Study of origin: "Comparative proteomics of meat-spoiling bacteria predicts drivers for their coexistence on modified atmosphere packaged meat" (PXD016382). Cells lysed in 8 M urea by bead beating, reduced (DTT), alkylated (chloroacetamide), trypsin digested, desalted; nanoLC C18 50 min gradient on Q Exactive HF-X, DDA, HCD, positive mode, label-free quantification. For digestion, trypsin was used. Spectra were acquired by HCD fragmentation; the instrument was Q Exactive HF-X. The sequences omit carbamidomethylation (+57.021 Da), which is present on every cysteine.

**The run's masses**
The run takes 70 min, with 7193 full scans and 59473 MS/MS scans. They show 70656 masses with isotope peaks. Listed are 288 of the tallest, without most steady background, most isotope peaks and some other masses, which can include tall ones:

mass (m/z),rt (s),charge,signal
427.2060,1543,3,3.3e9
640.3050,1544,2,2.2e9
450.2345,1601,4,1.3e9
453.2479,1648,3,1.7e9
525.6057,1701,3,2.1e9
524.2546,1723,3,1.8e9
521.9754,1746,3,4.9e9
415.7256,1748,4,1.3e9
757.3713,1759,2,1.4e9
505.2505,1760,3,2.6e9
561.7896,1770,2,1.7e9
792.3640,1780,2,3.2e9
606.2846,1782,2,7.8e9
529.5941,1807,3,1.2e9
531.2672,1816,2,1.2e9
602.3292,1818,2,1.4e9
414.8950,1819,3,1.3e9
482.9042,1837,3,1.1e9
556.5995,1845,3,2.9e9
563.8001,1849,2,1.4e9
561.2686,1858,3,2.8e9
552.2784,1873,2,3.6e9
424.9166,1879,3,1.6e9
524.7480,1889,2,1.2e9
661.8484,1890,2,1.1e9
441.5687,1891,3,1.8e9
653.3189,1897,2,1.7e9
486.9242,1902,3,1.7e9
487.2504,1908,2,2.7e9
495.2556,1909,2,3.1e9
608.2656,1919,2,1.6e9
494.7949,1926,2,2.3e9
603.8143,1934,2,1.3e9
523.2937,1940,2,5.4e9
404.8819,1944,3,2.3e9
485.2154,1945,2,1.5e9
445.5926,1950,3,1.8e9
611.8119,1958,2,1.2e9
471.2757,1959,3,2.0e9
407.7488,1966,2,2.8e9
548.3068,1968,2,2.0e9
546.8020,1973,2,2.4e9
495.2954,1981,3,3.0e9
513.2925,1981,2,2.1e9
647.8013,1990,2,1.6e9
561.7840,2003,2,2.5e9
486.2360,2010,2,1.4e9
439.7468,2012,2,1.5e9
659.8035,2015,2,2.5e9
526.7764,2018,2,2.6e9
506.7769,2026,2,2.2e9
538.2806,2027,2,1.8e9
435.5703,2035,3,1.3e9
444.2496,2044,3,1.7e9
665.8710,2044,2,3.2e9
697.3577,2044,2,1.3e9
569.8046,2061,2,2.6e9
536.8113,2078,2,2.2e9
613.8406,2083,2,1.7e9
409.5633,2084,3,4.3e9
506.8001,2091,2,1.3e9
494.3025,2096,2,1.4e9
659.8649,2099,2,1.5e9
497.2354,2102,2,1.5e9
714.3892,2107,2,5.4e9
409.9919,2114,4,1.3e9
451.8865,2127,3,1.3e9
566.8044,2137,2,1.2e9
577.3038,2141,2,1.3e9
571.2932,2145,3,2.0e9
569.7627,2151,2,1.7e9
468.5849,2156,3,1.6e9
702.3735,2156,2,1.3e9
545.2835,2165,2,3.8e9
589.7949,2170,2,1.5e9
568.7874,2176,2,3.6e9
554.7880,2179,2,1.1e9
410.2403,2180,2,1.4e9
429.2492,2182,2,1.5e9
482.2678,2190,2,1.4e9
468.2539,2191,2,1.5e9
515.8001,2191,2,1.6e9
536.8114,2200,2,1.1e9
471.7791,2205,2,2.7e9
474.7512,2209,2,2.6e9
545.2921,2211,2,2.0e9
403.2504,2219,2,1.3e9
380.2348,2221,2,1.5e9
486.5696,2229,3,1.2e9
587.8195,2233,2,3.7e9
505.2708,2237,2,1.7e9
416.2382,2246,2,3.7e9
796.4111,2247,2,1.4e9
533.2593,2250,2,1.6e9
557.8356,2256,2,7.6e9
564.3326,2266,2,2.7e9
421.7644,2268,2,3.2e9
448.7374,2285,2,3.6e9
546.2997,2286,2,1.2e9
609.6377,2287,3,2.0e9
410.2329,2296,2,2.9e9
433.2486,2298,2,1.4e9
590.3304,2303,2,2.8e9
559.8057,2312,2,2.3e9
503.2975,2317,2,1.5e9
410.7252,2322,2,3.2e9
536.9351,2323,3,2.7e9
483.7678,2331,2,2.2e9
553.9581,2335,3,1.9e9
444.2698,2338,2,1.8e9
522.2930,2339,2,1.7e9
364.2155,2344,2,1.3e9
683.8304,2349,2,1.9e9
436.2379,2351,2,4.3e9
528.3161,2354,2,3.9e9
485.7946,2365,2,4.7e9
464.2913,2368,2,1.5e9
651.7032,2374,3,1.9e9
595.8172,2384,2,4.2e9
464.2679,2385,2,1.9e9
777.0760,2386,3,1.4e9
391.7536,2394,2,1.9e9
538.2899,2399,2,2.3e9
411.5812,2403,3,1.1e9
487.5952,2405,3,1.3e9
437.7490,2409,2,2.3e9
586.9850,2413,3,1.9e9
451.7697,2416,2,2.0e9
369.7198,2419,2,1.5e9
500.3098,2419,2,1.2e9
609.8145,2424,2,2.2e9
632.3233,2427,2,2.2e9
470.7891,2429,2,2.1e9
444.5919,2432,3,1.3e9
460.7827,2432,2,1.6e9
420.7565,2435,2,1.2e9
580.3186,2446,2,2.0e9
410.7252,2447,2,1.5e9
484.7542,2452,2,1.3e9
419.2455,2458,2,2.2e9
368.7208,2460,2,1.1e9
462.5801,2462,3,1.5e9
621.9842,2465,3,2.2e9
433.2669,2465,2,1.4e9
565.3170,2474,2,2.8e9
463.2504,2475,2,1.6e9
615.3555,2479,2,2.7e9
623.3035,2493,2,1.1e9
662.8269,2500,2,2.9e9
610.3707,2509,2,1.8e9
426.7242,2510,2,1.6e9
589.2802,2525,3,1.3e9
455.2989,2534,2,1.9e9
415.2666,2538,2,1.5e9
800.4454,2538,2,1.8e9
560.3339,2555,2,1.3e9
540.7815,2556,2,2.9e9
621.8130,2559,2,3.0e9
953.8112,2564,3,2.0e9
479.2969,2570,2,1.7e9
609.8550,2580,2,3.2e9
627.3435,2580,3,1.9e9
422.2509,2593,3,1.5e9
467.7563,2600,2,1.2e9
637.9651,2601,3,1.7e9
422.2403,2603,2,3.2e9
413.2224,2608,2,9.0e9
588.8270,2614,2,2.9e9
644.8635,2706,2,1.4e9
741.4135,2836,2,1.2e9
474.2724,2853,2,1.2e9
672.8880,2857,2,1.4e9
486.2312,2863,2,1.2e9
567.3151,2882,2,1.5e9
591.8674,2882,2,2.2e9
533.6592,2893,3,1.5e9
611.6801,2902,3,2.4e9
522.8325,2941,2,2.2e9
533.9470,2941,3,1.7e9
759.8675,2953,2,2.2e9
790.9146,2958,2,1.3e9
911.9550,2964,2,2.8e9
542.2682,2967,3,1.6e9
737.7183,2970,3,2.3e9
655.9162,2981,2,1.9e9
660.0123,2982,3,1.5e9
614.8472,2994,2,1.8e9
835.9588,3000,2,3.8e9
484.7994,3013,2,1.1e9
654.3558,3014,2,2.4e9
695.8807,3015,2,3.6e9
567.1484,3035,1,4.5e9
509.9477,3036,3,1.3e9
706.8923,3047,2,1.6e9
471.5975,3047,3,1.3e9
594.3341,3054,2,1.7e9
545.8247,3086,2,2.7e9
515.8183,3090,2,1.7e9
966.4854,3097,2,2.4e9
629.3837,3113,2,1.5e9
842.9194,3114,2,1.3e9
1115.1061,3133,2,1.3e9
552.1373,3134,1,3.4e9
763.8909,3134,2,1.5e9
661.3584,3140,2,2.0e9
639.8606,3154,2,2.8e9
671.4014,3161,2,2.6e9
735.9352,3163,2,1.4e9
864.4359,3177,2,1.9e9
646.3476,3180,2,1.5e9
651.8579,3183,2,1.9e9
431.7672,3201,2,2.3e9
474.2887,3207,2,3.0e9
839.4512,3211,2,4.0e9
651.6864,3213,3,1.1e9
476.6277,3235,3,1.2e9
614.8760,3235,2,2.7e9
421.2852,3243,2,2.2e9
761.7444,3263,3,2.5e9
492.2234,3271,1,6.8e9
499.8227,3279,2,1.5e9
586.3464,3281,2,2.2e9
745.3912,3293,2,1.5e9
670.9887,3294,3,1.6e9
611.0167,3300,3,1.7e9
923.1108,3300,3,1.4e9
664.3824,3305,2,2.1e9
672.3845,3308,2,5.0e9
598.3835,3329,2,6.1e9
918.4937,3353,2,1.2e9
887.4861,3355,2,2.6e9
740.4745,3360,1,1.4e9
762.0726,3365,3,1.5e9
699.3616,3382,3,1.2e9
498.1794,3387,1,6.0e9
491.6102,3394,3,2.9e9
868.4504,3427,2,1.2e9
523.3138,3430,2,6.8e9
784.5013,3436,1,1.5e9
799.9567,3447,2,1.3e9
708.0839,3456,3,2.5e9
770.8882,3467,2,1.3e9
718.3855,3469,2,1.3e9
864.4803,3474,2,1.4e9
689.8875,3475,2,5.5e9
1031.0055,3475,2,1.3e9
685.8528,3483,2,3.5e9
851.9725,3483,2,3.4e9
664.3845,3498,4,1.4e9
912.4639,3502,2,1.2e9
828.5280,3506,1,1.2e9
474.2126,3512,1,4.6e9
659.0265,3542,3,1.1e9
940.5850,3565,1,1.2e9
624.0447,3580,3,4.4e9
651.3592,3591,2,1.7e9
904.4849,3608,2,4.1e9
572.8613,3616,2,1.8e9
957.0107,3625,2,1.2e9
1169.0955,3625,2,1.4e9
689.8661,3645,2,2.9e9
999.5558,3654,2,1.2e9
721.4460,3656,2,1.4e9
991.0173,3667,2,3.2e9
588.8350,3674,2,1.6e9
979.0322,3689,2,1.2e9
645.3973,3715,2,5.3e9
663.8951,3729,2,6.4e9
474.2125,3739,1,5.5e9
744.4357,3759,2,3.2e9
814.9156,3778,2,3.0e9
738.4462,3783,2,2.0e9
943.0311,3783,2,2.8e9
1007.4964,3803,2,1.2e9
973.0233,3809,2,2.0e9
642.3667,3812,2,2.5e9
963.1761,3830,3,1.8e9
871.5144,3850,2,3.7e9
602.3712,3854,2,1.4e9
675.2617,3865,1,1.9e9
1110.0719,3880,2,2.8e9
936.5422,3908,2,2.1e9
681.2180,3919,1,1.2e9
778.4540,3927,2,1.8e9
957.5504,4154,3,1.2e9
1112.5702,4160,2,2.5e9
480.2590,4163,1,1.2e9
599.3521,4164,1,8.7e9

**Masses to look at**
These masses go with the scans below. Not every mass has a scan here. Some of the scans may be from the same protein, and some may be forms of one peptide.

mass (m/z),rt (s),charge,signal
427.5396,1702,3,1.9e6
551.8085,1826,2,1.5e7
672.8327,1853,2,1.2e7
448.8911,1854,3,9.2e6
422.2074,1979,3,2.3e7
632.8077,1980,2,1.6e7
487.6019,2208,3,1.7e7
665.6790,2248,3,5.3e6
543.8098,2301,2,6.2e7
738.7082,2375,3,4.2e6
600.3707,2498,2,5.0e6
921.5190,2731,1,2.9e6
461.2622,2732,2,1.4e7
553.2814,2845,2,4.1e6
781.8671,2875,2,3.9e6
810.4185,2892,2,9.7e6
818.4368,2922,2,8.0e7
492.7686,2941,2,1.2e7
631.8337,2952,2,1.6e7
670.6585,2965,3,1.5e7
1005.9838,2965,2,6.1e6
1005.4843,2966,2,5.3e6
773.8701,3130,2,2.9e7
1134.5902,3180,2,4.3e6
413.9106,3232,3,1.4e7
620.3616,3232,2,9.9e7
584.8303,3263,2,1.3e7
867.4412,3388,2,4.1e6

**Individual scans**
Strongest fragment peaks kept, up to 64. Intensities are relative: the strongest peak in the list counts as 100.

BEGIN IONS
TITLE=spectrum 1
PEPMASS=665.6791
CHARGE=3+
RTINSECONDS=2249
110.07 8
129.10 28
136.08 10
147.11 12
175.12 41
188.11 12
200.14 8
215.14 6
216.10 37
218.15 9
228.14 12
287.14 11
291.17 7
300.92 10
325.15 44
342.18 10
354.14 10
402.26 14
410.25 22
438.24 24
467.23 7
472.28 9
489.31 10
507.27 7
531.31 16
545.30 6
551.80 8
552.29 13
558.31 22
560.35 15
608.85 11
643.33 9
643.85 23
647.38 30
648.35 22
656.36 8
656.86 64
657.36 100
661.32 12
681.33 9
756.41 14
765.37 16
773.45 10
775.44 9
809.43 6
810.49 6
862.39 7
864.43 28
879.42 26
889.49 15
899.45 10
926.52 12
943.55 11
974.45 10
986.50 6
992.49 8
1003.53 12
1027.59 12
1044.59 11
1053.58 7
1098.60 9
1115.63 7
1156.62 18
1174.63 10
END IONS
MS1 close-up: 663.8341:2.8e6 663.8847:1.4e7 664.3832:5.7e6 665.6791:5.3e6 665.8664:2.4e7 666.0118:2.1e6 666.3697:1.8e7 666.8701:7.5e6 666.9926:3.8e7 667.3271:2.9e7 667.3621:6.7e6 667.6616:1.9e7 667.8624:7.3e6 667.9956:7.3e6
Match: KMNYEVNINNQSAATVAK - 99%
Protein: ABC transporter permease/substrate-binding protein (MX635_10315, A0AAW8RFA6)
Fragment matches:
129.10 → y(1)-H2O
136.08 → imm. Y
147.11 → y(1)
200.14 → y(2)-H2O
218.15 → y(2)
287.14 → internal QSA
342.18 → internal NIN
489.31 → y(5)
560.35 → y(6)
647.38 → y(7)
656.86 → y(13)-NH3++
765.37 → b(6)
775.44 → y(8)
862.39 → b(7)-NH3
879.42 → b(7)
889.49 → y(9)
986.50 → y(10)-NH3
992.49 → b(8)
1003.53 → y(10)
1098.60 → y(11)-H2O

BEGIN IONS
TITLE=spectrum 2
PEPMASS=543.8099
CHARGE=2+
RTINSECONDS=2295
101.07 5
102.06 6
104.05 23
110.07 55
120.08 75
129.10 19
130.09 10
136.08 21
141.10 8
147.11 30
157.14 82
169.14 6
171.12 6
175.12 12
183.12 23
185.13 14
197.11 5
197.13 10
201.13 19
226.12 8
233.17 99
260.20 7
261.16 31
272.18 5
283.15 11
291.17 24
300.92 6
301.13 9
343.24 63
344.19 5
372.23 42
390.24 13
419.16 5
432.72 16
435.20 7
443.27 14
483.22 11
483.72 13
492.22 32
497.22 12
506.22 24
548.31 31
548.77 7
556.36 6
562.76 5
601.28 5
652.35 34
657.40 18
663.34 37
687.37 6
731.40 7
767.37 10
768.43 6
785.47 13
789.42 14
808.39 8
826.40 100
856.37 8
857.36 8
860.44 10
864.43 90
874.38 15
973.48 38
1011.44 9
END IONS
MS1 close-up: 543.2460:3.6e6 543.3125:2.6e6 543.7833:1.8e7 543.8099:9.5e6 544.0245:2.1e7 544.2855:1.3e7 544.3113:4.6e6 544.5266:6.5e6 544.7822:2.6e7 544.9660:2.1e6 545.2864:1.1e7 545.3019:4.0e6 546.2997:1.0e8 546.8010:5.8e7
Match: LGMQTLAPQK - 90%
Protein: Aldose epimerase (CKN69_10195, A0A5F0MSX7)
Fragment matches:
101.07 → imm. Q
104.05 → imm. M
129.10 → y(1)-H2O
130.09 → y(1)-NH3
147.11 → y(1)
171.12 → b(2)
372.23 → y(3)
443.27 → y(4)
556.36 → y(5)
657.40 → y(6)
768.43 → y(7)-NH3
785.47 → y(7)

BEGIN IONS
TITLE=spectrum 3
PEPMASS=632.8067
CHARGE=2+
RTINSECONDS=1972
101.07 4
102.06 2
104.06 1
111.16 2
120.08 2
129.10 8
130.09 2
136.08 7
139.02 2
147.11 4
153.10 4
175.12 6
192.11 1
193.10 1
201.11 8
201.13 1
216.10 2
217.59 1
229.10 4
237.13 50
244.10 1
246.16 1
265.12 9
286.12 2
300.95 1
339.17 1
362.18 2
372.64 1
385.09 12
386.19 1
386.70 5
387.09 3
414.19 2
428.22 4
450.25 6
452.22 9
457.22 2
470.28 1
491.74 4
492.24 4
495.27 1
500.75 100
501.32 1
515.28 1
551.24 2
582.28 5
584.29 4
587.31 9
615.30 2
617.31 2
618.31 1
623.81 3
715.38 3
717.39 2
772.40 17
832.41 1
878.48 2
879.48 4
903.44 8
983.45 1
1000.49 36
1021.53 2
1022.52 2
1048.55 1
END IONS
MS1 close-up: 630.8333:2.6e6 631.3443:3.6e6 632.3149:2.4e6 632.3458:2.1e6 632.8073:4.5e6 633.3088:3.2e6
Match: TYPMGQHGFAR - 99%
Protein: Aldose epimerase (CKN69_10195, A0A5F0MSX7)
Fragment matches:
101.07 → imm. Q
104.06 → imm. M
120.08 → imm. F
136.08 → imm. Y
175.12 → y(1)
201.11 → internal PM-CO
229.10 → internal PM
237.13 → a(2)
246.16 → y(2)
265.12 → b(2)
286.12 → internal PMG
362.18 → b(3)
386.70 → y(7)++
414.19 → internal PMGQ
450.25 → y(4)
452.22 → y(8)++
492.24 → y(9)-NH3++
500.75 → y(9)++
551.24 → internal PMGQH
582.28 → y(10)++
587.31 → y(5)
715.38 → y(6)
772.40 → y(7)
903.44 → y(8)
1000.49 → y(9)

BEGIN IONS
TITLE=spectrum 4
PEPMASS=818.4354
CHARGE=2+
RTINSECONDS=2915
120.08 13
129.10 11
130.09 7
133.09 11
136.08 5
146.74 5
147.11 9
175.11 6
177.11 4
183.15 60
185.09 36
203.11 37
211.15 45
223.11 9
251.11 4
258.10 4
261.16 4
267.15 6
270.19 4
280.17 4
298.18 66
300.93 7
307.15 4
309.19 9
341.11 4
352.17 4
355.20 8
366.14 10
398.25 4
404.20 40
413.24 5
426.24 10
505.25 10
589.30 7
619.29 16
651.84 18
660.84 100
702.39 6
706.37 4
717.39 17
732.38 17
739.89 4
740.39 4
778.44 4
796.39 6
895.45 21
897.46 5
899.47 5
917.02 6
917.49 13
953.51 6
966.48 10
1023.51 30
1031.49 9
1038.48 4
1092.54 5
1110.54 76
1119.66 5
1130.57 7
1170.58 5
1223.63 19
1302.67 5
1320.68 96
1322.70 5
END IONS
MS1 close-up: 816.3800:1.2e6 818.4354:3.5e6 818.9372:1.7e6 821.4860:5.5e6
Match: TTIPLSGAYLNTPCK - 99%
Protein: Aldose epimerase (CKN69_10195, A0A5F0MSX7)
Fragment matches:
129.10 → y(1)-H2O
130.09 → y(1)-NH3
136.08 → imm. Y
147.11 → y(1)
175.11 → a(2)
183.15 → internal IP-CO
185.09 → b(2)-H2O
203.11 → b(2)
211.15 → internal IP
258.10 → internal PC
298.18 → b(3)-H2O
307.15 → y(2)
355.20 → internal PLSG
404.20 → y(3)
413.24 → b(4)
426.24 → internal LNTP
505.25 → y(4)
589.30 → internal PLSGAY
619.29 → y(5)
651.84 → y(12)-H2O++
660.84 → y(12)++
717.39 → y(13)++
732.38 → y(6)
895.45 → y(7)
966.48 → y(8)
1023.51 → y(9)
1110.54 → y(10)
1223.63 → y(11)
1302.67 → y(12)-H2O
1320.68 → y(12)

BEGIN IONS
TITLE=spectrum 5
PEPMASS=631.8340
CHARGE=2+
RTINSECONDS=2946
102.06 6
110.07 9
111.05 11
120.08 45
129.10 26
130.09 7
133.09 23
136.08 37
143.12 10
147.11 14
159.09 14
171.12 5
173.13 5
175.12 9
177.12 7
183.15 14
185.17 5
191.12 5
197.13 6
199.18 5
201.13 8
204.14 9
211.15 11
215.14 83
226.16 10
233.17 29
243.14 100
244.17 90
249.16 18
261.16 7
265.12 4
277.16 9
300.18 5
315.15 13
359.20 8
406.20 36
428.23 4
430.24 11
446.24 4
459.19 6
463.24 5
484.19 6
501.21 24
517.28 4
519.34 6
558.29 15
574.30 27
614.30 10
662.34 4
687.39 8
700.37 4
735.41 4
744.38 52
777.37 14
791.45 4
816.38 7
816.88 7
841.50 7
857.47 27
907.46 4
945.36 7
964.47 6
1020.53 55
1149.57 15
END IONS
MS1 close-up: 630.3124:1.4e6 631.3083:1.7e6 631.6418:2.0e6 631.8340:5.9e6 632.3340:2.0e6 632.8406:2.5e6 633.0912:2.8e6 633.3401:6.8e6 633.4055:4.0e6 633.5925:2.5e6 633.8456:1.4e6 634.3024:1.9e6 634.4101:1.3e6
Match: IEYLWQADPK - 99%
Protein: Aldose epimerase (CKN69_10195, A0A5F0MSX7)
Fragment matches:
102.06 → imm. E
129.10 → y(1)-H2O
130.09 → y(1)-NH3
136.08 → imm. Y
147.11 → y(1)
159.09 → imm. W
215.14 → a(2)
226.16 → y(2)-H2O
243.14 → b(2)
244.17 → y(2)
249.16 → internal YL-CO
277.16 → internal YL
300.18 → internal LW
315.15 → internal WQ
359.20 → y(3)
406.20 → b(3)
428.23 → internal LWQ
430.24 → y(4)
463.24 → internal YLW
501.21 → internal WQAD
558.29 → y(5)
744.38 → y(6)
857.47 → y(7)
1020.53 → y(8)
1149.57 → y(9)

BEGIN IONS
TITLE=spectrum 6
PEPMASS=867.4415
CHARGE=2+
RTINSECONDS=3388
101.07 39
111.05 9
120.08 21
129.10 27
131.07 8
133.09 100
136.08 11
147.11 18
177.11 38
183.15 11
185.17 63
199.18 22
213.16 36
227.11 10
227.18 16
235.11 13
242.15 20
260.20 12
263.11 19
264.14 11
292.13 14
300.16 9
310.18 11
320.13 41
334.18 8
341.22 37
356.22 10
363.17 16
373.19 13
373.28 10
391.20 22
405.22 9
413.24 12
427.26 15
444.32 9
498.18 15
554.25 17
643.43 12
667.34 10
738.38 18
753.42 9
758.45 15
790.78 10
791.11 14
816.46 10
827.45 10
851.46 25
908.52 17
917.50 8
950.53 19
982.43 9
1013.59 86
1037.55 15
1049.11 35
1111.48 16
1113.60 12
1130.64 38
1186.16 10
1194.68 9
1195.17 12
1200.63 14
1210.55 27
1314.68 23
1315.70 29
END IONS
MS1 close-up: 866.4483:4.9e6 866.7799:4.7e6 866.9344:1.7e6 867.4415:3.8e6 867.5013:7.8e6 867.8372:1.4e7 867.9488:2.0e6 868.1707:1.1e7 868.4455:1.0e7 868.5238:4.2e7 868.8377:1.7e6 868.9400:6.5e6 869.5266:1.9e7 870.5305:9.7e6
Match: FDGVNSYVLAIDEYK via the M+1 peak - 99%
Protein: Cell division protein DivIB (divIB, A0A7Z8CY94)
Fragment matches:
120.08 → imm. F
129.10 → y(1)-H2O
136.08 → imm. Y
147.11 → y(1)
235.11 → a(2)
263.11 → b(2)
292.13 → a(3)
300.16 → internal AID
310.18 → y(2)
320.13 → b(3)
413.24 → internal LAID
554.25 → y(4)
667.34 → y(5)
738.38 → y(6)
851.46 → y(7)
950.53 → y(8)
1113.60 → y(9)
1200.63 → y(10)
1314.68 → y(11)

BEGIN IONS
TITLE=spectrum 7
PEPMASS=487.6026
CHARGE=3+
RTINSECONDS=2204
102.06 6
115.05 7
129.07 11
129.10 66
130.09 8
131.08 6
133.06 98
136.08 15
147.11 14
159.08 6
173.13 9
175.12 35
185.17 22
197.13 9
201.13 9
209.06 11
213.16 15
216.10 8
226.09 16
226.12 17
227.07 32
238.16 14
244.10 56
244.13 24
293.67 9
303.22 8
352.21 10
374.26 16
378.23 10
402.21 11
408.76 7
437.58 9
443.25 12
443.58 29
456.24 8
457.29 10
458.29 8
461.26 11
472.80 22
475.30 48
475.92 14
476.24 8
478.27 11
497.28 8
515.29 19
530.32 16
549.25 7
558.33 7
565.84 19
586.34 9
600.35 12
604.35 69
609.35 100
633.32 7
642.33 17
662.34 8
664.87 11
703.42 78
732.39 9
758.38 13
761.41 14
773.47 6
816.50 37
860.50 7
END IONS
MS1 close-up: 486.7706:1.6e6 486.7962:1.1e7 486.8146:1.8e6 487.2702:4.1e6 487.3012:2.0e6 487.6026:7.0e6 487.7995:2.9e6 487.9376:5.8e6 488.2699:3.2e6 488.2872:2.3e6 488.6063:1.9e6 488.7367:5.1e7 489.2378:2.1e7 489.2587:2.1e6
Match: no peptide assigned

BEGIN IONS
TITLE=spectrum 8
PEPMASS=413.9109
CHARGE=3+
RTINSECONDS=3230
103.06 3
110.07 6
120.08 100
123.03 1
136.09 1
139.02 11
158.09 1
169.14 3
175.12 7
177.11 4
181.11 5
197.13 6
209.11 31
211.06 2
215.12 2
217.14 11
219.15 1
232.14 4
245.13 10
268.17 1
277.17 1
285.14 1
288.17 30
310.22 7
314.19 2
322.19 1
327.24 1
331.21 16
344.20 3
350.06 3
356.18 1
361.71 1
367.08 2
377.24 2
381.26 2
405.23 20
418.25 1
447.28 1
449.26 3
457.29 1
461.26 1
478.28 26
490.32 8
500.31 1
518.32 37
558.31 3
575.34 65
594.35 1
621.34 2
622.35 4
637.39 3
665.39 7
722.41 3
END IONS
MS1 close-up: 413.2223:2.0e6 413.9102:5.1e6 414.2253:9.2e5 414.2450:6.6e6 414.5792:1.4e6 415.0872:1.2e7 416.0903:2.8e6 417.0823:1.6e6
Match: HAPVLFPFVGR - 99%
Protein: Aldose epimerase (CKN69_10195, A0A5F0MSX7)
Fragment matches:
110.07 → imm. H
120.08 → imm. F
158.09 → y(1)-NH3
169.14 → internal PV-CO
175.12 → y(1)
181.11 → a(2)
197.13 → internal PV
209.11 → b(2)
215.12 → y(2)-NH3
217.14 → internal FP-CO
232.14 → y(2)
245.13 → internal FP
268.17 → internal APV
288.17 → y(5)++
310.22 → internal PVL
314.19 → y(3)-NH3
331.21 → y(3)
344.20 → internal PFV
361.71 → y(6)++
377.24 → a(4)
381.26 → internal APVL
405.23 → b(4)
418.25 → y(7)++
457.29 → internal PVLF
461.26 → y(4)-NH3
478.28 → y(4)
490.32 → a(5)
500.31 → b(5)-H2O
518.32 → b(5)
558.31 → y(5)-NH3
575.34 → y(5)
637.39 → a(6)
665.39 → b(6)
722.41 → y(6)

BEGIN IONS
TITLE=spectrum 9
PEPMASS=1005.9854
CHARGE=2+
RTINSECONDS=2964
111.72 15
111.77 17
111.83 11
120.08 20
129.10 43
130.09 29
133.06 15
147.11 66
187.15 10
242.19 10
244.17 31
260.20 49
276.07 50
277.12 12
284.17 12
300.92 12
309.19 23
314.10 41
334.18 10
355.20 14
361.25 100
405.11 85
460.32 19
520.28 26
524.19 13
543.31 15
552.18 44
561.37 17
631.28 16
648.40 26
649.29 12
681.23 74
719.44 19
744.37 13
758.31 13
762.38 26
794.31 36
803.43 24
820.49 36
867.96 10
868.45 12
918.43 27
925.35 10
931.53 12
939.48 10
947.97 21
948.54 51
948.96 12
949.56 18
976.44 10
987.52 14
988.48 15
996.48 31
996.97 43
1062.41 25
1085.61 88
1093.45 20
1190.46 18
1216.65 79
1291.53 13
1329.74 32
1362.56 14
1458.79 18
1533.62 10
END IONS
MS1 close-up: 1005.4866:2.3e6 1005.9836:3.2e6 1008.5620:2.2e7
Match: DCEFEIMHQTASTVTLK via the M+1 peak - 99%
Protein: Aldose epimerase (CKN69_10195, A0A5F0MSX7)
Fragment matches:
120.08 → imm. F
129.10 → y(1)-H2O
130.09 → y(1)-NH3
147.11 → y(1)
242.19 → y(2)-H2O
260.20 → y(2)
276.07 → b(2)
277.12 → internal EF
361.25 → y(3)
405.11 → b(3)
460.32 → y(4)
524.19 → a(4)
543.31 → y(10)++
552.18 → b(4)
561.37 → y(5)
648.40 → y(6)
681.23 → b(5)
719.44 → y(7)
794.31 → b(6)
803.43 → y(14)++
820.49 → y(8)
867.96 → y(15)++
925.35 → b(7)
931.53 → y(9)-NH3
947.97 → y(16)++
948.54 → y(9)
996.48 → parent-H2O++
996.97 → parent-NH3++
1062.41 → b(8)
1085.61 → y(10)
1216.65 → y(11)
1291.53 → b(10)
1329.74 → y(12)
1362.56 → b(11)
1458.79 → y(13)
1533.62 → b(13)-NH3

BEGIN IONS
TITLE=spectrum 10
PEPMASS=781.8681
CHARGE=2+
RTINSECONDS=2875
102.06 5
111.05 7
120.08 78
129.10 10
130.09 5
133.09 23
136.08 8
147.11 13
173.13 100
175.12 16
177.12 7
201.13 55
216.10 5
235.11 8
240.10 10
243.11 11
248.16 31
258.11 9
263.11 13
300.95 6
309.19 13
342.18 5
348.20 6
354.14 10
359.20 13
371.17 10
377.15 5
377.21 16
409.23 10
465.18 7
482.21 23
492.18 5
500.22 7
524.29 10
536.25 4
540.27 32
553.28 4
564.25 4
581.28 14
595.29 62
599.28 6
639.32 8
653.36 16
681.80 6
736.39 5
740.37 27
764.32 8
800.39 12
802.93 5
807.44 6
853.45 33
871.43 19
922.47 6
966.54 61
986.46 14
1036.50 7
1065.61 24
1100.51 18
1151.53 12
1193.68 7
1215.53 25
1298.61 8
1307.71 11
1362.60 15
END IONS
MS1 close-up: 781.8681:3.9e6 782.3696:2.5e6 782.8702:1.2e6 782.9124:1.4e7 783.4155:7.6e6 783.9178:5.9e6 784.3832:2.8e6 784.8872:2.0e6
Match: SLFDNDAM(ox)IYETK - 99%
Protein: Aldose epimerase (CKN69_10195, A0A5F0MSX7)
Fragment matches:
102.06 → imm. E
120.08 → imm. F
129.10 → y(1)-H2O
130.09 → y(1)-NH3
136.08 → imm. Y
147.11 → y(1)
173.13 → a(2)
201.13 → b(2)
235.11 → internal FD-CO
248.16 → y(2)
263.11 → internal FD
348.20 → b(3)
359.20 → y(3)-H2O
377.15 → internal FDN
377.21 → y(3)
492.18 → internal FDND
540.27 → y(4)
653.36 → y(5)
681.80 → y(11)++
800.39 → y(6)
871.43 → y(7)
922.47 → y(8)-CH4SO
986.46 → y(8)
1036.50 → y(9)-CH4SO
1100.51 → y(9)
1151.53 → y(10)-CH4SO
1215.53 → y(10)
1298.61 → y(11)-CH4SO
1362.60 → y(11)

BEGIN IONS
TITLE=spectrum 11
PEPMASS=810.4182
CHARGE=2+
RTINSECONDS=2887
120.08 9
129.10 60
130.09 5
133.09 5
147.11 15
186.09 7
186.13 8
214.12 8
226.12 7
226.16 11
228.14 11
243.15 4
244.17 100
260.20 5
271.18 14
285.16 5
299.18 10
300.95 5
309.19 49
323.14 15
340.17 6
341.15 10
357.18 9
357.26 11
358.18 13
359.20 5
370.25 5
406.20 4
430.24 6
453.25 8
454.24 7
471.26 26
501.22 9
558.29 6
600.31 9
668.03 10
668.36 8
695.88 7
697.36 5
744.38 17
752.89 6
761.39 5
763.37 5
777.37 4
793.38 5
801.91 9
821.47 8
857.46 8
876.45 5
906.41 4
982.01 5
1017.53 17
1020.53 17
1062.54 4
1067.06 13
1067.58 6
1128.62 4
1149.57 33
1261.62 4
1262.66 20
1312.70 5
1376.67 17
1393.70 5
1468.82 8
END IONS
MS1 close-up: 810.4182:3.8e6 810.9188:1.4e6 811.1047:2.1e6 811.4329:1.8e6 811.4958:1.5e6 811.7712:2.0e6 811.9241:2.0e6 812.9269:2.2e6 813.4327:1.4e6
Compared with scan 5, this peptide measures about 357.17 Da heavier. The peaks in common include that scan's y(2), y(3), y(4), y(5), y(6), y(7), y(8) and y(9). Moved by the same mass: that scan's b(2) to 600.31 (b(5) here), b(3) to 763.37 (b(6) here).
Match: DNKIEYLWQADPK - 99%
Protein: Aldose epimerase (CKN69_10195, A0A5F0MSX7)
Fragment matches:
129.10 → y(1)-H2O
130.09 → y(1)-NH3
147.11 → y(1)
226.16 → y(2)-H2O
243.15 → internal NK
244.17 → y(2)
340.17 → b(3)-H2O
341.15 → b(3)-NH3
358.18 → b(3)
359.20 → y(3)
406.20 → internal IEY
430.24 → y(4)
453.25 → b(4)-H2O
471.26 → b(4)
501.22 → internal WQAD
558.29 → y(5)
600.31 → b(5)
695.88 → y(11)++
744.38 → y(6)
763.37 → b(6)
801.91 → parent-NH3++
857.46 → y(7)
876.45 → b(7)
1020.53 → y(8)
1062.54 → b(8)
1149.57 → y(9)
1261.62 → b(10)
1262.66 → y(10)
1376.67 → b(11)

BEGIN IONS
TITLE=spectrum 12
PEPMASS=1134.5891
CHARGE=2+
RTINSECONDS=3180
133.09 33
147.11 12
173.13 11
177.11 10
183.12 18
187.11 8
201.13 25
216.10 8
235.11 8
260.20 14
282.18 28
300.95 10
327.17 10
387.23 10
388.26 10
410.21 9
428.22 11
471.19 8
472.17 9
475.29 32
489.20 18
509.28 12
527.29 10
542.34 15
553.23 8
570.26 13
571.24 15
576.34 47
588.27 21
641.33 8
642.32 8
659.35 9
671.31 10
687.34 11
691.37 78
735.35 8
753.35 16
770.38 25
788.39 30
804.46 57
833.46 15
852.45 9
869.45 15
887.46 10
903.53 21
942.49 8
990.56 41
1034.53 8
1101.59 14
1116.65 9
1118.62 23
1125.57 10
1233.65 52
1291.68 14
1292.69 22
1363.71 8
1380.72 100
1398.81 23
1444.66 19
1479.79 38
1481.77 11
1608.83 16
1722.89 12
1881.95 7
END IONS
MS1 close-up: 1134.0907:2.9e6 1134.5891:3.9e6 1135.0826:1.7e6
Match: VTVSGTNEVFDQSVIDTSQLK via the M+1 peak - 99%
Protein: Cell division protein DivIB (divIB, A0A7Z8CY94)
Fragment matches:
147.11 → y(1)
173.13 → a(2)
183.12 → b(2)-H2O
187.11 → internal VS
201.13 → b(2)
216.10 → internal TN
260.20 → y(2)
282.18 → b(3)-H2O
387.23 → b(4)
388.26 → y(3)
475.29 → y(4)
527.29 → b(6)-H2O
576.34 → y(5)
641.33 → b(7)-H2O
642.32 → b(7)-NH3
659.35 → b(7)
691.37 → y(6)
770.38 → b(8)-H2O
788.39 → b(8)
804.46 → y(7)
869.45 → b(9)-H2O
887.46 → b(9)
903.53 → y(8)
990.56 → y(9)
1034.53 → b(10)
1101.59 → y(10)-NH3
1118.62 → y(10)
1125.57 → parent-NH3++
1233.65 → y(11)
1380.72 → y(12)
1479.79 → y(13)
1608.83 → y(14)
1722.89 → y(15)

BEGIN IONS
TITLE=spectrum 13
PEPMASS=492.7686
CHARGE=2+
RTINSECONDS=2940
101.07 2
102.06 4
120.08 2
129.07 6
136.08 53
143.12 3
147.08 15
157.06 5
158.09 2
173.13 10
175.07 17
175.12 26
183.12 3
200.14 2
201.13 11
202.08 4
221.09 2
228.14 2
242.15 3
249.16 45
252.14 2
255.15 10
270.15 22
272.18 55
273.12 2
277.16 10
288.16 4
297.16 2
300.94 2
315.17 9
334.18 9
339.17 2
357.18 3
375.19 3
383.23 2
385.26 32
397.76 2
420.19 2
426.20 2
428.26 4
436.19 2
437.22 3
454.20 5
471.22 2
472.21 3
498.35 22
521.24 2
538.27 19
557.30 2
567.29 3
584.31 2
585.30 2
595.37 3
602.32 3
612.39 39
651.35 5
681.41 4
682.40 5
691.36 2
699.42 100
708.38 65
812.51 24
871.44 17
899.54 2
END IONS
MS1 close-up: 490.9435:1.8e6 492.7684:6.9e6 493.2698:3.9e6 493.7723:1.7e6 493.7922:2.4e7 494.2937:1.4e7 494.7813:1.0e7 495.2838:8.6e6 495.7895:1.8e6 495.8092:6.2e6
Match: LYGITFDR - 99%
Protein: ABC transporter permease/substrate-binding protein (MX635_10315, A0AAW8RFA6)
Fragment matches:
120.08 → imm. F
136.08 → imm. Y
158.09 → y(1)-NH3
175.12 → y(1)
249.16 → a(2)
273.12 → y(2)-NH3
277.16 → b(2)
334.18 → b(3)
420.19 → y(3)-NH3
437.22 → y(3)
521.24 → y(4)-NH3
538.27 → y(4)
651.35 → y(5)
691.36 → y(6)-NH3
708.38 → y(6)
871.44 → y(7)

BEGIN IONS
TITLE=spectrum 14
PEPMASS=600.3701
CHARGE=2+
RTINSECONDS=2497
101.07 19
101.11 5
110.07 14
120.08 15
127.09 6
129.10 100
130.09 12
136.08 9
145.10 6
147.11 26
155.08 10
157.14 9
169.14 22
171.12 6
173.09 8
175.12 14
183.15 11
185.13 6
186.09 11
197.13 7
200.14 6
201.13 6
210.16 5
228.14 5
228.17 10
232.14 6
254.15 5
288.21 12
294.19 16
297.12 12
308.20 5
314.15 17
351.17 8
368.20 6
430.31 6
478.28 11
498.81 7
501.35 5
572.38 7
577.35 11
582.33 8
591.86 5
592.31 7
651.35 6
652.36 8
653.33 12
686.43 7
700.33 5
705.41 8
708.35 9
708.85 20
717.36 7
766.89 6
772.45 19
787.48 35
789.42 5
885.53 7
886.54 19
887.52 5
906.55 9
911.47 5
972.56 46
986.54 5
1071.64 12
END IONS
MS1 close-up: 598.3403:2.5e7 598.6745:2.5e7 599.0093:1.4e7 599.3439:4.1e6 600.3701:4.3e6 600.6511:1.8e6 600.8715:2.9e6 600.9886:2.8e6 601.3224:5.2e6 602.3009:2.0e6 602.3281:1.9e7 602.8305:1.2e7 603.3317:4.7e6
Match: KVSIGNPPIFK - 99%
Protein: Cell division protein DivIB (divIB, A0A7Z8CY94)
Fragment matches:
101.11 → a(1)
120.08 → imm. F
129.10 → y(1)-H2O
130.09 → y(1)-NH3
147.11 → y(1)
210.16 → b(2)-H2O
228.17 → b(2)
294.19 → y(2)
308.20 → internal PPI
582.33 → b(6)-NH3
591.86 → parent-NH3++
772.45 → y(7)
885.53 → y(8)
906.55 → b(9)
972.56 → y(9)
1071.64 → y(10)
Probably mixed in: ANQVTNAAGLLK, 2+, precursor 600.35. Ions: b(2) 186.09, b(3) 314.15, y(4) 430.31, y(5) 501.35, y(6) 572.38, y(7) 686.43, y(8) 787.48, y(9) 886.54

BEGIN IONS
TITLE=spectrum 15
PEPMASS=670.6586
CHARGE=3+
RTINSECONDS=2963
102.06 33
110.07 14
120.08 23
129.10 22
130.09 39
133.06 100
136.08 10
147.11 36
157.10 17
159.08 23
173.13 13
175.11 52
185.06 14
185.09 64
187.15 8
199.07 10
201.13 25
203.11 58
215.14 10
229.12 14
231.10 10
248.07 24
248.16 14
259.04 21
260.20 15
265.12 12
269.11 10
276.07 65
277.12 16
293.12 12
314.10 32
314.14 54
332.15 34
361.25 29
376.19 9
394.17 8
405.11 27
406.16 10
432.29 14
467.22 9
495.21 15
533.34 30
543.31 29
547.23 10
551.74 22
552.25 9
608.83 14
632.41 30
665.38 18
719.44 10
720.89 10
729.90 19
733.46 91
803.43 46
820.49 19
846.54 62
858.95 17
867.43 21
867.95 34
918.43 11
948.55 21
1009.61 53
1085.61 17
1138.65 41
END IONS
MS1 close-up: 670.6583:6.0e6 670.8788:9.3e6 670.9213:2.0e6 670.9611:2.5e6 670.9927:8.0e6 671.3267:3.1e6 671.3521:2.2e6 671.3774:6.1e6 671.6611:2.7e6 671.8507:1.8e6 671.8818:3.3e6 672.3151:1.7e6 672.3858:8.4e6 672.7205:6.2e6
Match: DCEFEIMHQTASTVTLK - 98%
Protein: Aldose epimerase (CKN69_10195, A0A5F0MSX7)
Fragment matches:
102.06 → imm. E
110.07 → imm. H
120.08 → imm. F
129.10 → y(1)-H2O
130.09 → y(1)-NH3
147.11 → y(1)
248.07 → a(2)
260.20 → y(2)
276.07 → b(2)
361.25 → y(3)
405.11 → b(3)
406.16 → internal EFE
543.31 → y(10)++
608.83 → y(11)++
665.38 → y(12)++
719.44 → y(7)
720.89 → y(13)-H2O++
729.90 → y(13)++
803.43 → y(14)++
820.49 → y(8)
858.95 → y(15)-H2O++
867.95 → y(15)++
948.55 → y(9)
1085.61 → y(10)
Probably mixed in: TTEYLTVTALTK, 2+, precursor 670.88. Ions: b(2) 203.11, y(2) 248.16, b(3) 332.15, y(4) 432.29, b(4) 495.21, y(5) 533.34, y(6) 632.41, y(7) 733.46, y(8) 846.54, y(9) 1009.61, y(10) 1138.65

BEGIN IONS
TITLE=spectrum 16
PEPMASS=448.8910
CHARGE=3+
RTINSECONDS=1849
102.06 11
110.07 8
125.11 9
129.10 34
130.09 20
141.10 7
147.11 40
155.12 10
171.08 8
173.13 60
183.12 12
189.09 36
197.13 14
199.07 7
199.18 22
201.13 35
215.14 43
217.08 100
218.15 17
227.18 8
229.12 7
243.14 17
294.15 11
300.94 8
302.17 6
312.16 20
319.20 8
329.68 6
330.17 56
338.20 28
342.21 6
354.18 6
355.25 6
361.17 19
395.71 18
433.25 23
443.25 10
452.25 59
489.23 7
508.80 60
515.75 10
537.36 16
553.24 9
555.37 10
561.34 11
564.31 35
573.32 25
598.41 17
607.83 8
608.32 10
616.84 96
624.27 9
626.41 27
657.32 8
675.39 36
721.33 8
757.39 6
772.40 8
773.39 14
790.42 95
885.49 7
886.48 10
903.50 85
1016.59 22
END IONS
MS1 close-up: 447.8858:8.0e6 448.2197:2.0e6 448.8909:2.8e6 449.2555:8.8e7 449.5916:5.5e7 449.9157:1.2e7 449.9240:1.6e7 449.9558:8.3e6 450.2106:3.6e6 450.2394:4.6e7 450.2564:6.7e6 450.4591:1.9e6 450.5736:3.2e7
Match: NSISDIEHQSSK - 60%
Protein: Cell division protein DivIB (divIB, A0A7Z8CY94), if the peptide is right
Fragment matches:
110.07 → imm. H
130.09 → y(1)-NH3
147.11 → y(1)
515.75 → y(9)++

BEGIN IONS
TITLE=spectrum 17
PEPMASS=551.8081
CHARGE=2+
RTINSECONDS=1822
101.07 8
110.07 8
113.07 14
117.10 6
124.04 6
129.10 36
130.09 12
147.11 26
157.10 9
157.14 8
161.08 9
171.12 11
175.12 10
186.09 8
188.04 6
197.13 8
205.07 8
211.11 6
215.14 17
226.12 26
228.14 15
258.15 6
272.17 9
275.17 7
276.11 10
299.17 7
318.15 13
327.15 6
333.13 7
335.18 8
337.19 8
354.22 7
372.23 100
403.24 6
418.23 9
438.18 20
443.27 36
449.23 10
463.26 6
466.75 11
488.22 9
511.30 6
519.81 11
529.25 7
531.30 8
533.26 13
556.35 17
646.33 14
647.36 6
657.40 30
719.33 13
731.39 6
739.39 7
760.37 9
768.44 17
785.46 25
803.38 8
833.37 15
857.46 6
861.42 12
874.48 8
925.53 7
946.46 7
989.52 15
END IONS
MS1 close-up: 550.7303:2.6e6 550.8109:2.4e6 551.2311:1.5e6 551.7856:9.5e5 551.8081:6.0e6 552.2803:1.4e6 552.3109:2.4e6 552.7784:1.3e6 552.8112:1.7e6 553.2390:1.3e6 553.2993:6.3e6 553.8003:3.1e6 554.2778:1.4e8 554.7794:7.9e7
Relative to scan 2, the neutral mass is about 16.00 Da heavier. Recurring here: that scan's b(2), y(1), y(3), y(4), y(5), y(6) and y(7).
Match: LGM(ox)QTLAPQK - 99%
Protein: Aldose epimerase (CKN69_10195, A0A5F0MSX7)
Fragment matches:
101.07 → imm. Q
129.10 → y(1)-H2O
130.09 → y(1)-NH3
147.11 → y(1)
171.12 → b(2)
197.13 → internal TL-H2O
205.07 → internal GM(ox)
215.14 → internal TL
226.12 → internal PQ
258.15 → y(2)-NH3
275.17 → y(2)
276.11 → internal M(ox)Q
318.15 → b(3)
333.13 → internal GM(ox)Q
354.22 → y(3)-H2O
372.23 → y(3)
443.27 → y(4)
466.75 → y(8)++
519.81 → parent-CH4SO++
529.25 → b(5)-H2O
556.35 → y(5)
657.40 → y(6)
731.39 → b(7)
768.44 → y(7)-NH3
785.46 → y(7)
989.52 → y(9)
Probably mixed in: GVLNGEDEAAK, 2+, precursor 551.78. Ions: b(2) 157.10, y(4) 418.23, y(5) 533.26, y(7) 719.33, y(8) 833.37, y(9) 946.46

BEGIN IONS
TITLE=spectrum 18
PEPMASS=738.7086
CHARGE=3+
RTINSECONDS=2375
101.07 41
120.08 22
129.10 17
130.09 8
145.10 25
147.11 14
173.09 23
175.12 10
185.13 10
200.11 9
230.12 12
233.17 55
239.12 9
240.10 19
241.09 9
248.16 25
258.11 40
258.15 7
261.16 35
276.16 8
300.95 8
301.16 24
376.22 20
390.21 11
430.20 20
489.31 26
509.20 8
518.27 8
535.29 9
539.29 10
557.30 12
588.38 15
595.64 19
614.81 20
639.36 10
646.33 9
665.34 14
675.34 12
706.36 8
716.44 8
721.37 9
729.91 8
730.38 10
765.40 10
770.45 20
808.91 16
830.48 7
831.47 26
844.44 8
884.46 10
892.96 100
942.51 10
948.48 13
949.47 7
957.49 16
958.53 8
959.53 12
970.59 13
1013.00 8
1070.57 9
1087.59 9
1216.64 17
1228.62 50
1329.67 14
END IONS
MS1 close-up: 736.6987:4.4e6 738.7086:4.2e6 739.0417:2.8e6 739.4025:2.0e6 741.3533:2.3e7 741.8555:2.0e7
Match: TAQEPASSLTPWEQEQQKR - 99%
Protein: Cell division protein DivIB (divIB, A0A7Z8CY94)
Fragment matches:
101.07 → imm. Q
145.10 → a(2)
173.09 → b(2)
175.12 → y(1)
301.16 → b(3)
430.20 → b(4)
557.30 → internal PASSLT
614.81 → y(9)++
665.34 → y(10)++
765.40 → y(12)++
808.91 → y(13)++
844.44 → y(14)++
884.46 → y(15)-NH3++
892.96 → y(15)++
948.48 → y(16)-H2O++
957.49 → y(16)++
1013.00 → y(17)-NH3++
1228.62 → y(9)
1329.67 → y(10)
Probably mixed in: FLEQQNQVLQTK, 2+, precursor 738.41. Ions: y(1) 147.11, y(2) 248.16, b(2) 261.16, y(3) 376.22, b(3) 390.21, y(4) 489.31, b(4) 518.27, y(5) 588.38, b(5) 646.33, y(6) 716.44, y(7) 830.48

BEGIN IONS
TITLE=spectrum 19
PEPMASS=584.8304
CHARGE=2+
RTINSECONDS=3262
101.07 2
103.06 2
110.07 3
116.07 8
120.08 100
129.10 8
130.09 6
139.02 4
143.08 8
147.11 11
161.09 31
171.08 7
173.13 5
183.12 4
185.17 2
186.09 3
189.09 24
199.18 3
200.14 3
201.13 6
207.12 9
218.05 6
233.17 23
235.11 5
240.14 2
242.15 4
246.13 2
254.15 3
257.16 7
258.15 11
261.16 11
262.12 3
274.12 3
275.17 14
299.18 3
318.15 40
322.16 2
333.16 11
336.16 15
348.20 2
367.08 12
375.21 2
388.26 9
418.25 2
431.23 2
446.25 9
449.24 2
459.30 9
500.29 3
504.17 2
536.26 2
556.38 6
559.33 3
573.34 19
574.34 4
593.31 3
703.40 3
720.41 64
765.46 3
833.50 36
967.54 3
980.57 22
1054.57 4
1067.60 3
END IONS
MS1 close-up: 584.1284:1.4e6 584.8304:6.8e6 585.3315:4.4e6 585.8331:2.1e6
Match: TSFLFNALQK - 99%
Protein: ABC transporter permease/substrate-binding protein (MX635_10315, A0AAW8RFA6)
Fragment matches:
101.07 → imm. Q
120.08 → imm. F
129.10 → y(1)-H2O
130.09 → y(1)-NH3
147.11 → y(1)
161.09 → a(2)
171.08 → b(2)-H2O
186.09 → internal NA
189.09 → b(2)
207.12 → internal SF-CO
233.17 → internal FL-CO
235.11 → internal SF
242.15 → internal LQ
257.16 → y(2)-H2O
258.15 → y(2)-NH3
261.16 → internal FL
262.12 → internal FN
275.17 → y(2)
299.18 → internal NAL
318.15 → b(3)-H2O
333.16 → internal FNA
336.16 → b(3)
348.20 → internal SFL
375.21 → internal LFN
388.26 → y(3)
431.23 → b(4)-H2O
446.25 → internal LFNA
449.24 → b(4)
459.30 → y(4)
573.34 → y(5)
720.41 → y(6)
833.50 → y(7)
980.57 → y(8)
1067.60 → y(9)

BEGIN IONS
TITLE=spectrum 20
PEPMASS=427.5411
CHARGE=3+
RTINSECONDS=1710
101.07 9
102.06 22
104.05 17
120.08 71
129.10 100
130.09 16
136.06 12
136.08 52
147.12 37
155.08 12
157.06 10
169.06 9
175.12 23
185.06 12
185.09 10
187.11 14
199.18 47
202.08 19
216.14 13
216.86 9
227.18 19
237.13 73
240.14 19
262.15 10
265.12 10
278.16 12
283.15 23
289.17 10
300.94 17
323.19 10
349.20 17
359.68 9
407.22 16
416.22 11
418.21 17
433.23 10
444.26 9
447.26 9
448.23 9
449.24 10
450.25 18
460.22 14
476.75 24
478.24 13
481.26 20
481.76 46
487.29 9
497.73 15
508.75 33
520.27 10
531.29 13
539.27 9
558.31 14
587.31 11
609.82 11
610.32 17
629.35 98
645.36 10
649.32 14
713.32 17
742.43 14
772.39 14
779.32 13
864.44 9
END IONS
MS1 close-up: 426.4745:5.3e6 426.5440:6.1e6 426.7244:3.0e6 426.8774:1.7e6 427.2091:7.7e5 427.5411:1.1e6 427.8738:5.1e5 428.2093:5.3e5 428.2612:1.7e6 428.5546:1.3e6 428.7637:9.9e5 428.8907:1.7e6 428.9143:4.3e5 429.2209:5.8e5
Relative to scan 3, this peptide measures about 16.00 Da heavier. Recurring here: that scan's b(2), y(1), y(4), y(5) and y(7). Shifted by that mass, divided by the ion's charge: that scan's y(8)++ to 460.22, y(9)++ to 508.75.
Match: TYPM(ox)GQHGFAR - 75% / EGVSKDDAEAMK via the M+1 peak - 10%
Another sequence also explains some of the peaks.
Protein: Aldose epimerase (CKN69_10195, A0A5F0MSX7), if the peptide is right
Fragment matches for the leading candidate:
101.07 → imm. Q
104.05 → imm. M
120.08 → imm. F
136.08 → imm. Y
175.12 → y(1)
237.13 → a(2)
265.12 → b(2)
433.23 → y(4)-NH3
450.25 → y(4)
460.22 → y(8)++
476.75 → y(9)-CH4SO++
508.75 → y(9)++
587.31 → y(5)
772.39 → y(7)

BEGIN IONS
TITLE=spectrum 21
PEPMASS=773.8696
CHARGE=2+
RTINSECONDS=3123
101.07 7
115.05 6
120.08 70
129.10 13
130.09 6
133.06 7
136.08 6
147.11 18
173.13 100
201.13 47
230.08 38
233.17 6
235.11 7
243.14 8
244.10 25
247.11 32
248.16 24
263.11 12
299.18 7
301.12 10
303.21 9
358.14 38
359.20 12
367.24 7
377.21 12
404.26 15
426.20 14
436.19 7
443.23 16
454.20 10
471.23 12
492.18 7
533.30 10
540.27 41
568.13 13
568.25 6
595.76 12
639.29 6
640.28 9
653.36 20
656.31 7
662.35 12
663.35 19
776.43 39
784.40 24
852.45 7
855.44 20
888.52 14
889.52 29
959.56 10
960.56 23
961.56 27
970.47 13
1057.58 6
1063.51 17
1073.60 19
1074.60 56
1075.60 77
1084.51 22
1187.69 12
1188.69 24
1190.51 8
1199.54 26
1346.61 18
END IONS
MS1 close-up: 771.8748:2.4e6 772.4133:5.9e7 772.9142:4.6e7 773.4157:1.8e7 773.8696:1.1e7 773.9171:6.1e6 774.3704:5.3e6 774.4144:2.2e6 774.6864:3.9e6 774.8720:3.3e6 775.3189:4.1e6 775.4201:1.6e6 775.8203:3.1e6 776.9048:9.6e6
Compared with scan 10, this peptide measures about 16.00 Da lighter. The peaks in common include that scan's b(2), y(1), y(2), y(3), y(4) and y(5). Shifted by that mass: that scan's y(6) to 784.40, y(7) to 855.44, y(8) to 970.47, y(9) to 1084.51, y(10) to 1199.54.
Match: SLFDNDAMIYETK - 99%
Protein: Aldose epimerase (CKN69_10195, A0A5F0MSX7)
Fragment matches:
120.08 → imm. F
129.10 → y(1)-H2O
130.09 → y(1)-NH3
136.08 → imm. Y
147.11 → y(1)
173.13 → a(2)
201.13 → b(2)
248.16 → y(2)
301.12 → internal NDA
359.20 → y(3)-H2O
377.21 → y(3)
492.18 → internal FDND
540.27 → y(4)
653.36 → y(5)
784.40 → y(6)
855.44 → y(7)
970.47 → y(8)
1084.51 → y(9)
1199.54 → y(10)
1346.61 → y(11)
Probably mixed in: GGDQINAIIEETGVK, 2+, precursor 772.41. Ions: b(2) 115.05, b(3) 230.08, y(3) 303.21, b(4) 358.14, y(4) 404.26, b(5) 471.23, y(5) 533.30, b(7) 656.31, y(6) 662.35, y(8) 888.52, y(9) 959.56, y(10) 1073.60

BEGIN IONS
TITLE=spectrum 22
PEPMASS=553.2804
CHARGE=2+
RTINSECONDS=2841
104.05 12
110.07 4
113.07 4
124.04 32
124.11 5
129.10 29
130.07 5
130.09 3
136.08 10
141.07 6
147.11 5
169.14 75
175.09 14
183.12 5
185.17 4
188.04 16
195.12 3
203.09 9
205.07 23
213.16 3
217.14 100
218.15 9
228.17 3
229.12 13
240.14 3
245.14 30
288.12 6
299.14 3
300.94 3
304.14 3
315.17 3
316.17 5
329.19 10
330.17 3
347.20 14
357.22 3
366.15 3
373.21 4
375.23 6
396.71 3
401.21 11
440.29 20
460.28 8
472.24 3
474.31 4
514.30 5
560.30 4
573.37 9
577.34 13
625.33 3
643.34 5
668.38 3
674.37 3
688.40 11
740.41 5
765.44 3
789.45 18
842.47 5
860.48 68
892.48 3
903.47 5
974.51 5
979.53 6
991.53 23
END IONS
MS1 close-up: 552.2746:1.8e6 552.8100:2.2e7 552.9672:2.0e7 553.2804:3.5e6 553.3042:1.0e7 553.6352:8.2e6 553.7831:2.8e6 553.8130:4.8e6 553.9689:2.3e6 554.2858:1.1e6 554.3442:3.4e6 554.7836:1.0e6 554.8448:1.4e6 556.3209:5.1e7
Match: MAYYPSFVK - 90%
Protein: Cell division protein DivIB (divIB, A0A7Z8CY94)
Fragment matches:
104.05 → imm. M
129.10 → y(1)-H2O
130.09 → y(1)-NH3
136.08 → imm. Y
147.11 → y(1)
175.09 → a(2)
203.09 → b(2)
228.17 → y(2)-H2O
366.15 → b(3)
577.34 → y(5)
740.41 → y(6)
903.47 → y(7)
974.51 → y(8)
Probably mixed in: IMATDLIEAK, 2+, precursor 552.81. Ions: b(2) 245.14, b(3) 316.17, y(3) 347.20, y(4) 460.28, y(5) 573.37, y(6) 688.40, y(7) 789.45, y(8) 860.48, y(9) 991.53

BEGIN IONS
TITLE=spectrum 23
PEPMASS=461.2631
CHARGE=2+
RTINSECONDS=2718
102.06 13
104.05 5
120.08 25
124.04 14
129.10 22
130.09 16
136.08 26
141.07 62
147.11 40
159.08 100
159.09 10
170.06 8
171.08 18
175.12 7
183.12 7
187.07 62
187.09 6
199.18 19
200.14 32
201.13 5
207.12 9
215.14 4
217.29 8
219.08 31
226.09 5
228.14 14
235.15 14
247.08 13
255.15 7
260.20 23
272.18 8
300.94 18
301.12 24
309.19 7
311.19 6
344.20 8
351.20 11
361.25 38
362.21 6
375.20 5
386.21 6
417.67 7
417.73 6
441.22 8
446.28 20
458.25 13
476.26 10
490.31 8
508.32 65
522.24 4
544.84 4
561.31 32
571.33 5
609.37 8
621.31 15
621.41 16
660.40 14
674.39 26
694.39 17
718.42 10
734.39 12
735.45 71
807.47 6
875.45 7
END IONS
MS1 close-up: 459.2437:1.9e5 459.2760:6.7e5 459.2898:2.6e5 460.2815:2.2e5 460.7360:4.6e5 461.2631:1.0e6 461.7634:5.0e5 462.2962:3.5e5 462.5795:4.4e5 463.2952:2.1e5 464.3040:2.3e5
Match: GENIFTIK - 99%
Protein: Aldose epimerase (CKN69_10195, A0A5F0MSX7)
Fragment matches:
102.06 → imm. E
120.08 → imm. F
129.10 → y(1)-H2O
130.09 → y(1)-NH3
147.11 → y(1)
159.08 → a(2)
187.07 → b(2)
200.14 → internal NI-CO
215.14 → internal TI
228.14 → internal NI
260.20 → y(2)
301.12 → b(3)
361.25 → y(3)
476.26 → internal NIFT
490.31 → y(4)-H2O
508.32 → y(4)
621.41 → y(5)
718.42 → y(6)-NH3
735.45 → y(6)

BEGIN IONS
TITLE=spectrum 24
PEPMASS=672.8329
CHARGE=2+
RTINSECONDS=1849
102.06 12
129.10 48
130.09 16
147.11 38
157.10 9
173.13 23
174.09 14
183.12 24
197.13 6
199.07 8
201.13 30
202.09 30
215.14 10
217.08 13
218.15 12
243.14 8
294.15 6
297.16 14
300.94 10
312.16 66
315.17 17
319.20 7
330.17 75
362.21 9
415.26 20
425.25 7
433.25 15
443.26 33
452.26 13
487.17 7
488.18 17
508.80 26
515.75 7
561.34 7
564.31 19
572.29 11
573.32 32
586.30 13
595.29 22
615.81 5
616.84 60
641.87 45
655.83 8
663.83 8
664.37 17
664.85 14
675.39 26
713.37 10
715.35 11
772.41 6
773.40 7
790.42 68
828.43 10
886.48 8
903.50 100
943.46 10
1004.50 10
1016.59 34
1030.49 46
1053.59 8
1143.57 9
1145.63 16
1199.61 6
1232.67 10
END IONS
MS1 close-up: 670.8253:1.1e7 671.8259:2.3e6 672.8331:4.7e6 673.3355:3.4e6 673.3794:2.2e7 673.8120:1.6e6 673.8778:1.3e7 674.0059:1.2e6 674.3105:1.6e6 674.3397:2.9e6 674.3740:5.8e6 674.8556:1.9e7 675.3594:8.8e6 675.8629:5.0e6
Match: NSISDIEHQSSK - 99%
Protein: Cell division protein DivIB (divIB, A0A7Z8CY94)
Fragment matches:
102.06 → imm. E
129.10 → y(1)-H2O
130.09 → y(1)-NH3
147.11 → y(1)
174.09 → a(2)
202.09 → b(2)
297.16 → b(3)-H2O
315.17 → b(3)
515.75 → y(9)++
572.29 → y(10)++
586.30 → y(5)
615.81 → y(11)++
663.83 → parent-H2O++
715.35 → y(6)
828.43 → y(7)
943.46 → y(8)
1030.49 → y(9)
1143.57 → y(10)
Probably mixed in: LSEIIDNKNTAK, 2+, precursor 673.38. Ions: b(2) 201.13, y(2) 218.15, y(3) 319.20, b(3) 330.17, y(4) 433.25, b(4) 443.26, y(5) 561.34, y(6) 675.39, y(7) 790.42, y(8) 903.50, y(9) 1016.59, y(10) 1145.63, y(11) 1232.67

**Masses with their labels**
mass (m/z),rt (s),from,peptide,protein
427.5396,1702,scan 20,TYPM(ox)GQHGFAR (uncertain),"Aldose epimerase (A0A5F0MSX7), if the peptide is right"
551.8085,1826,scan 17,LGM(ox)QTLAPQK,Aldose epimerase (A0A5F0MSX7)
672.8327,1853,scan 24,NSISDIEHQSSK,divIB
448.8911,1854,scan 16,NSISDIEHQSSK (uncertain),"divIB, if the peptide is right"
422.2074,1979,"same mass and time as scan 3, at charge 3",TYPMGQHGFAR,Aldose epimerase (A0A5F0MSX7)
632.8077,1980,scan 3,TYPMGQHGFAR,Aldose epimerase (A0A5F0MSX7)
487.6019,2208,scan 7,unknown,-
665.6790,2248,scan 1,KMNYEVNINNQSAATVAK,ABC transporter permease/substrate-binding protein (A0AAW8RFA6)
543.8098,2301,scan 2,LGMQTLAPQK,Aldose epimerase (A0A5F0MSX7)
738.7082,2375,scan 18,TAQEPASSLTPWEQEQQKR,divIB
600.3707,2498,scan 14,KVSIGNPPIFK,divIB
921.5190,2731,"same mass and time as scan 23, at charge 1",GENIFTIK,Aldose epimerase (A0A5F0MSX7)
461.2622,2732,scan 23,GENIFTIK,Aldose epimerase (A0A5F0MSX7)
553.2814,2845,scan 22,MAYYPSFVK,divIB
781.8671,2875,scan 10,SLFDNDAM(ox)IYETK,Aldose epimerase (A0A5F0MSX7)
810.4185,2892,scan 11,DNKIEYLWQADPK,Aldose epimerase (A0A5F0MSX7)
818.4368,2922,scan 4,TTIPLSGAYLNTPCK,Aldose epimerase (A0A5F0MSX7)
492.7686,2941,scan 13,LYGITFDR,ABC transporter permease/substrate-binding protein (A0AAW8RFA6)
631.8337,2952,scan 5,IEYLWQADPK,Aldose epimerase (A0A5F0MSX7)
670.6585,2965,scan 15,DCEFEIMHQTASTVTLK,Aldose epimerase (A0A5F0MSX7)
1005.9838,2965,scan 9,DCEFEIMHQTASTVTLK via the M+1 peak,Aldose epimerase (A0A5F0MSX7)
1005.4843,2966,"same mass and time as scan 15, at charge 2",DCEFEIMHQTASTVTLK,Aldose epimerase (A0A5F0MSX7)
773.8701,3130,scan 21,SLFDNDAMIYETK,Aldose epimerase (A0A5F0MSX7)
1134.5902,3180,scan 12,VTVSGTNEVFDQSVIDTSQLK via the M+1 peak,divIB
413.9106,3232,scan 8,HAPVLFPFVGR,Aldose epimerase (A0A5F0MSX7)
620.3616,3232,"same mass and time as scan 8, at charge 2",HAPVLFPFVGR,Aldose epimerase (A0A5F0MSX7)
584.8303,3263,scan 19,TSFLFNALQK,ABC transporter permease/substrate-binding protein (A0AAW8RFA6)
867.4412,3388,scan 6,FDGVNSYVLAIDEYK via the M+1 peak,divIB

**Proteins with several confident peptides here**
- Scans 1, 13 and 19: 3 peptides of ABC transporter permease/substrate-binding protein (MX635_10315, A0AAW8RFA6). These scans cover residues 274-283, 387-394 and 477-494 of its 504 residues.
- Scans 2, 3, 4, 5, 8, 9, 10, 11, 15, 17, 21 and 23: 9 peptides of Aldose epimerase (CKN69_10195, A0A5F0MSX7). These scans cover residues 28-40, 45-55, 67-94, 171-185, 199-219 and 272-281 of its 292 residues. Scan 20 may belong here too.
- Scans 6, 12, 14, 18, 22 and 24: 6 peptides of Cell division protein DivIB (divIB, A0A7Z8CY94). These scans cover residues 14-32, 105-125, 158-172, 198-208, 232-243 and 270-278 of its 298 residues. Scan 16 may belong here too.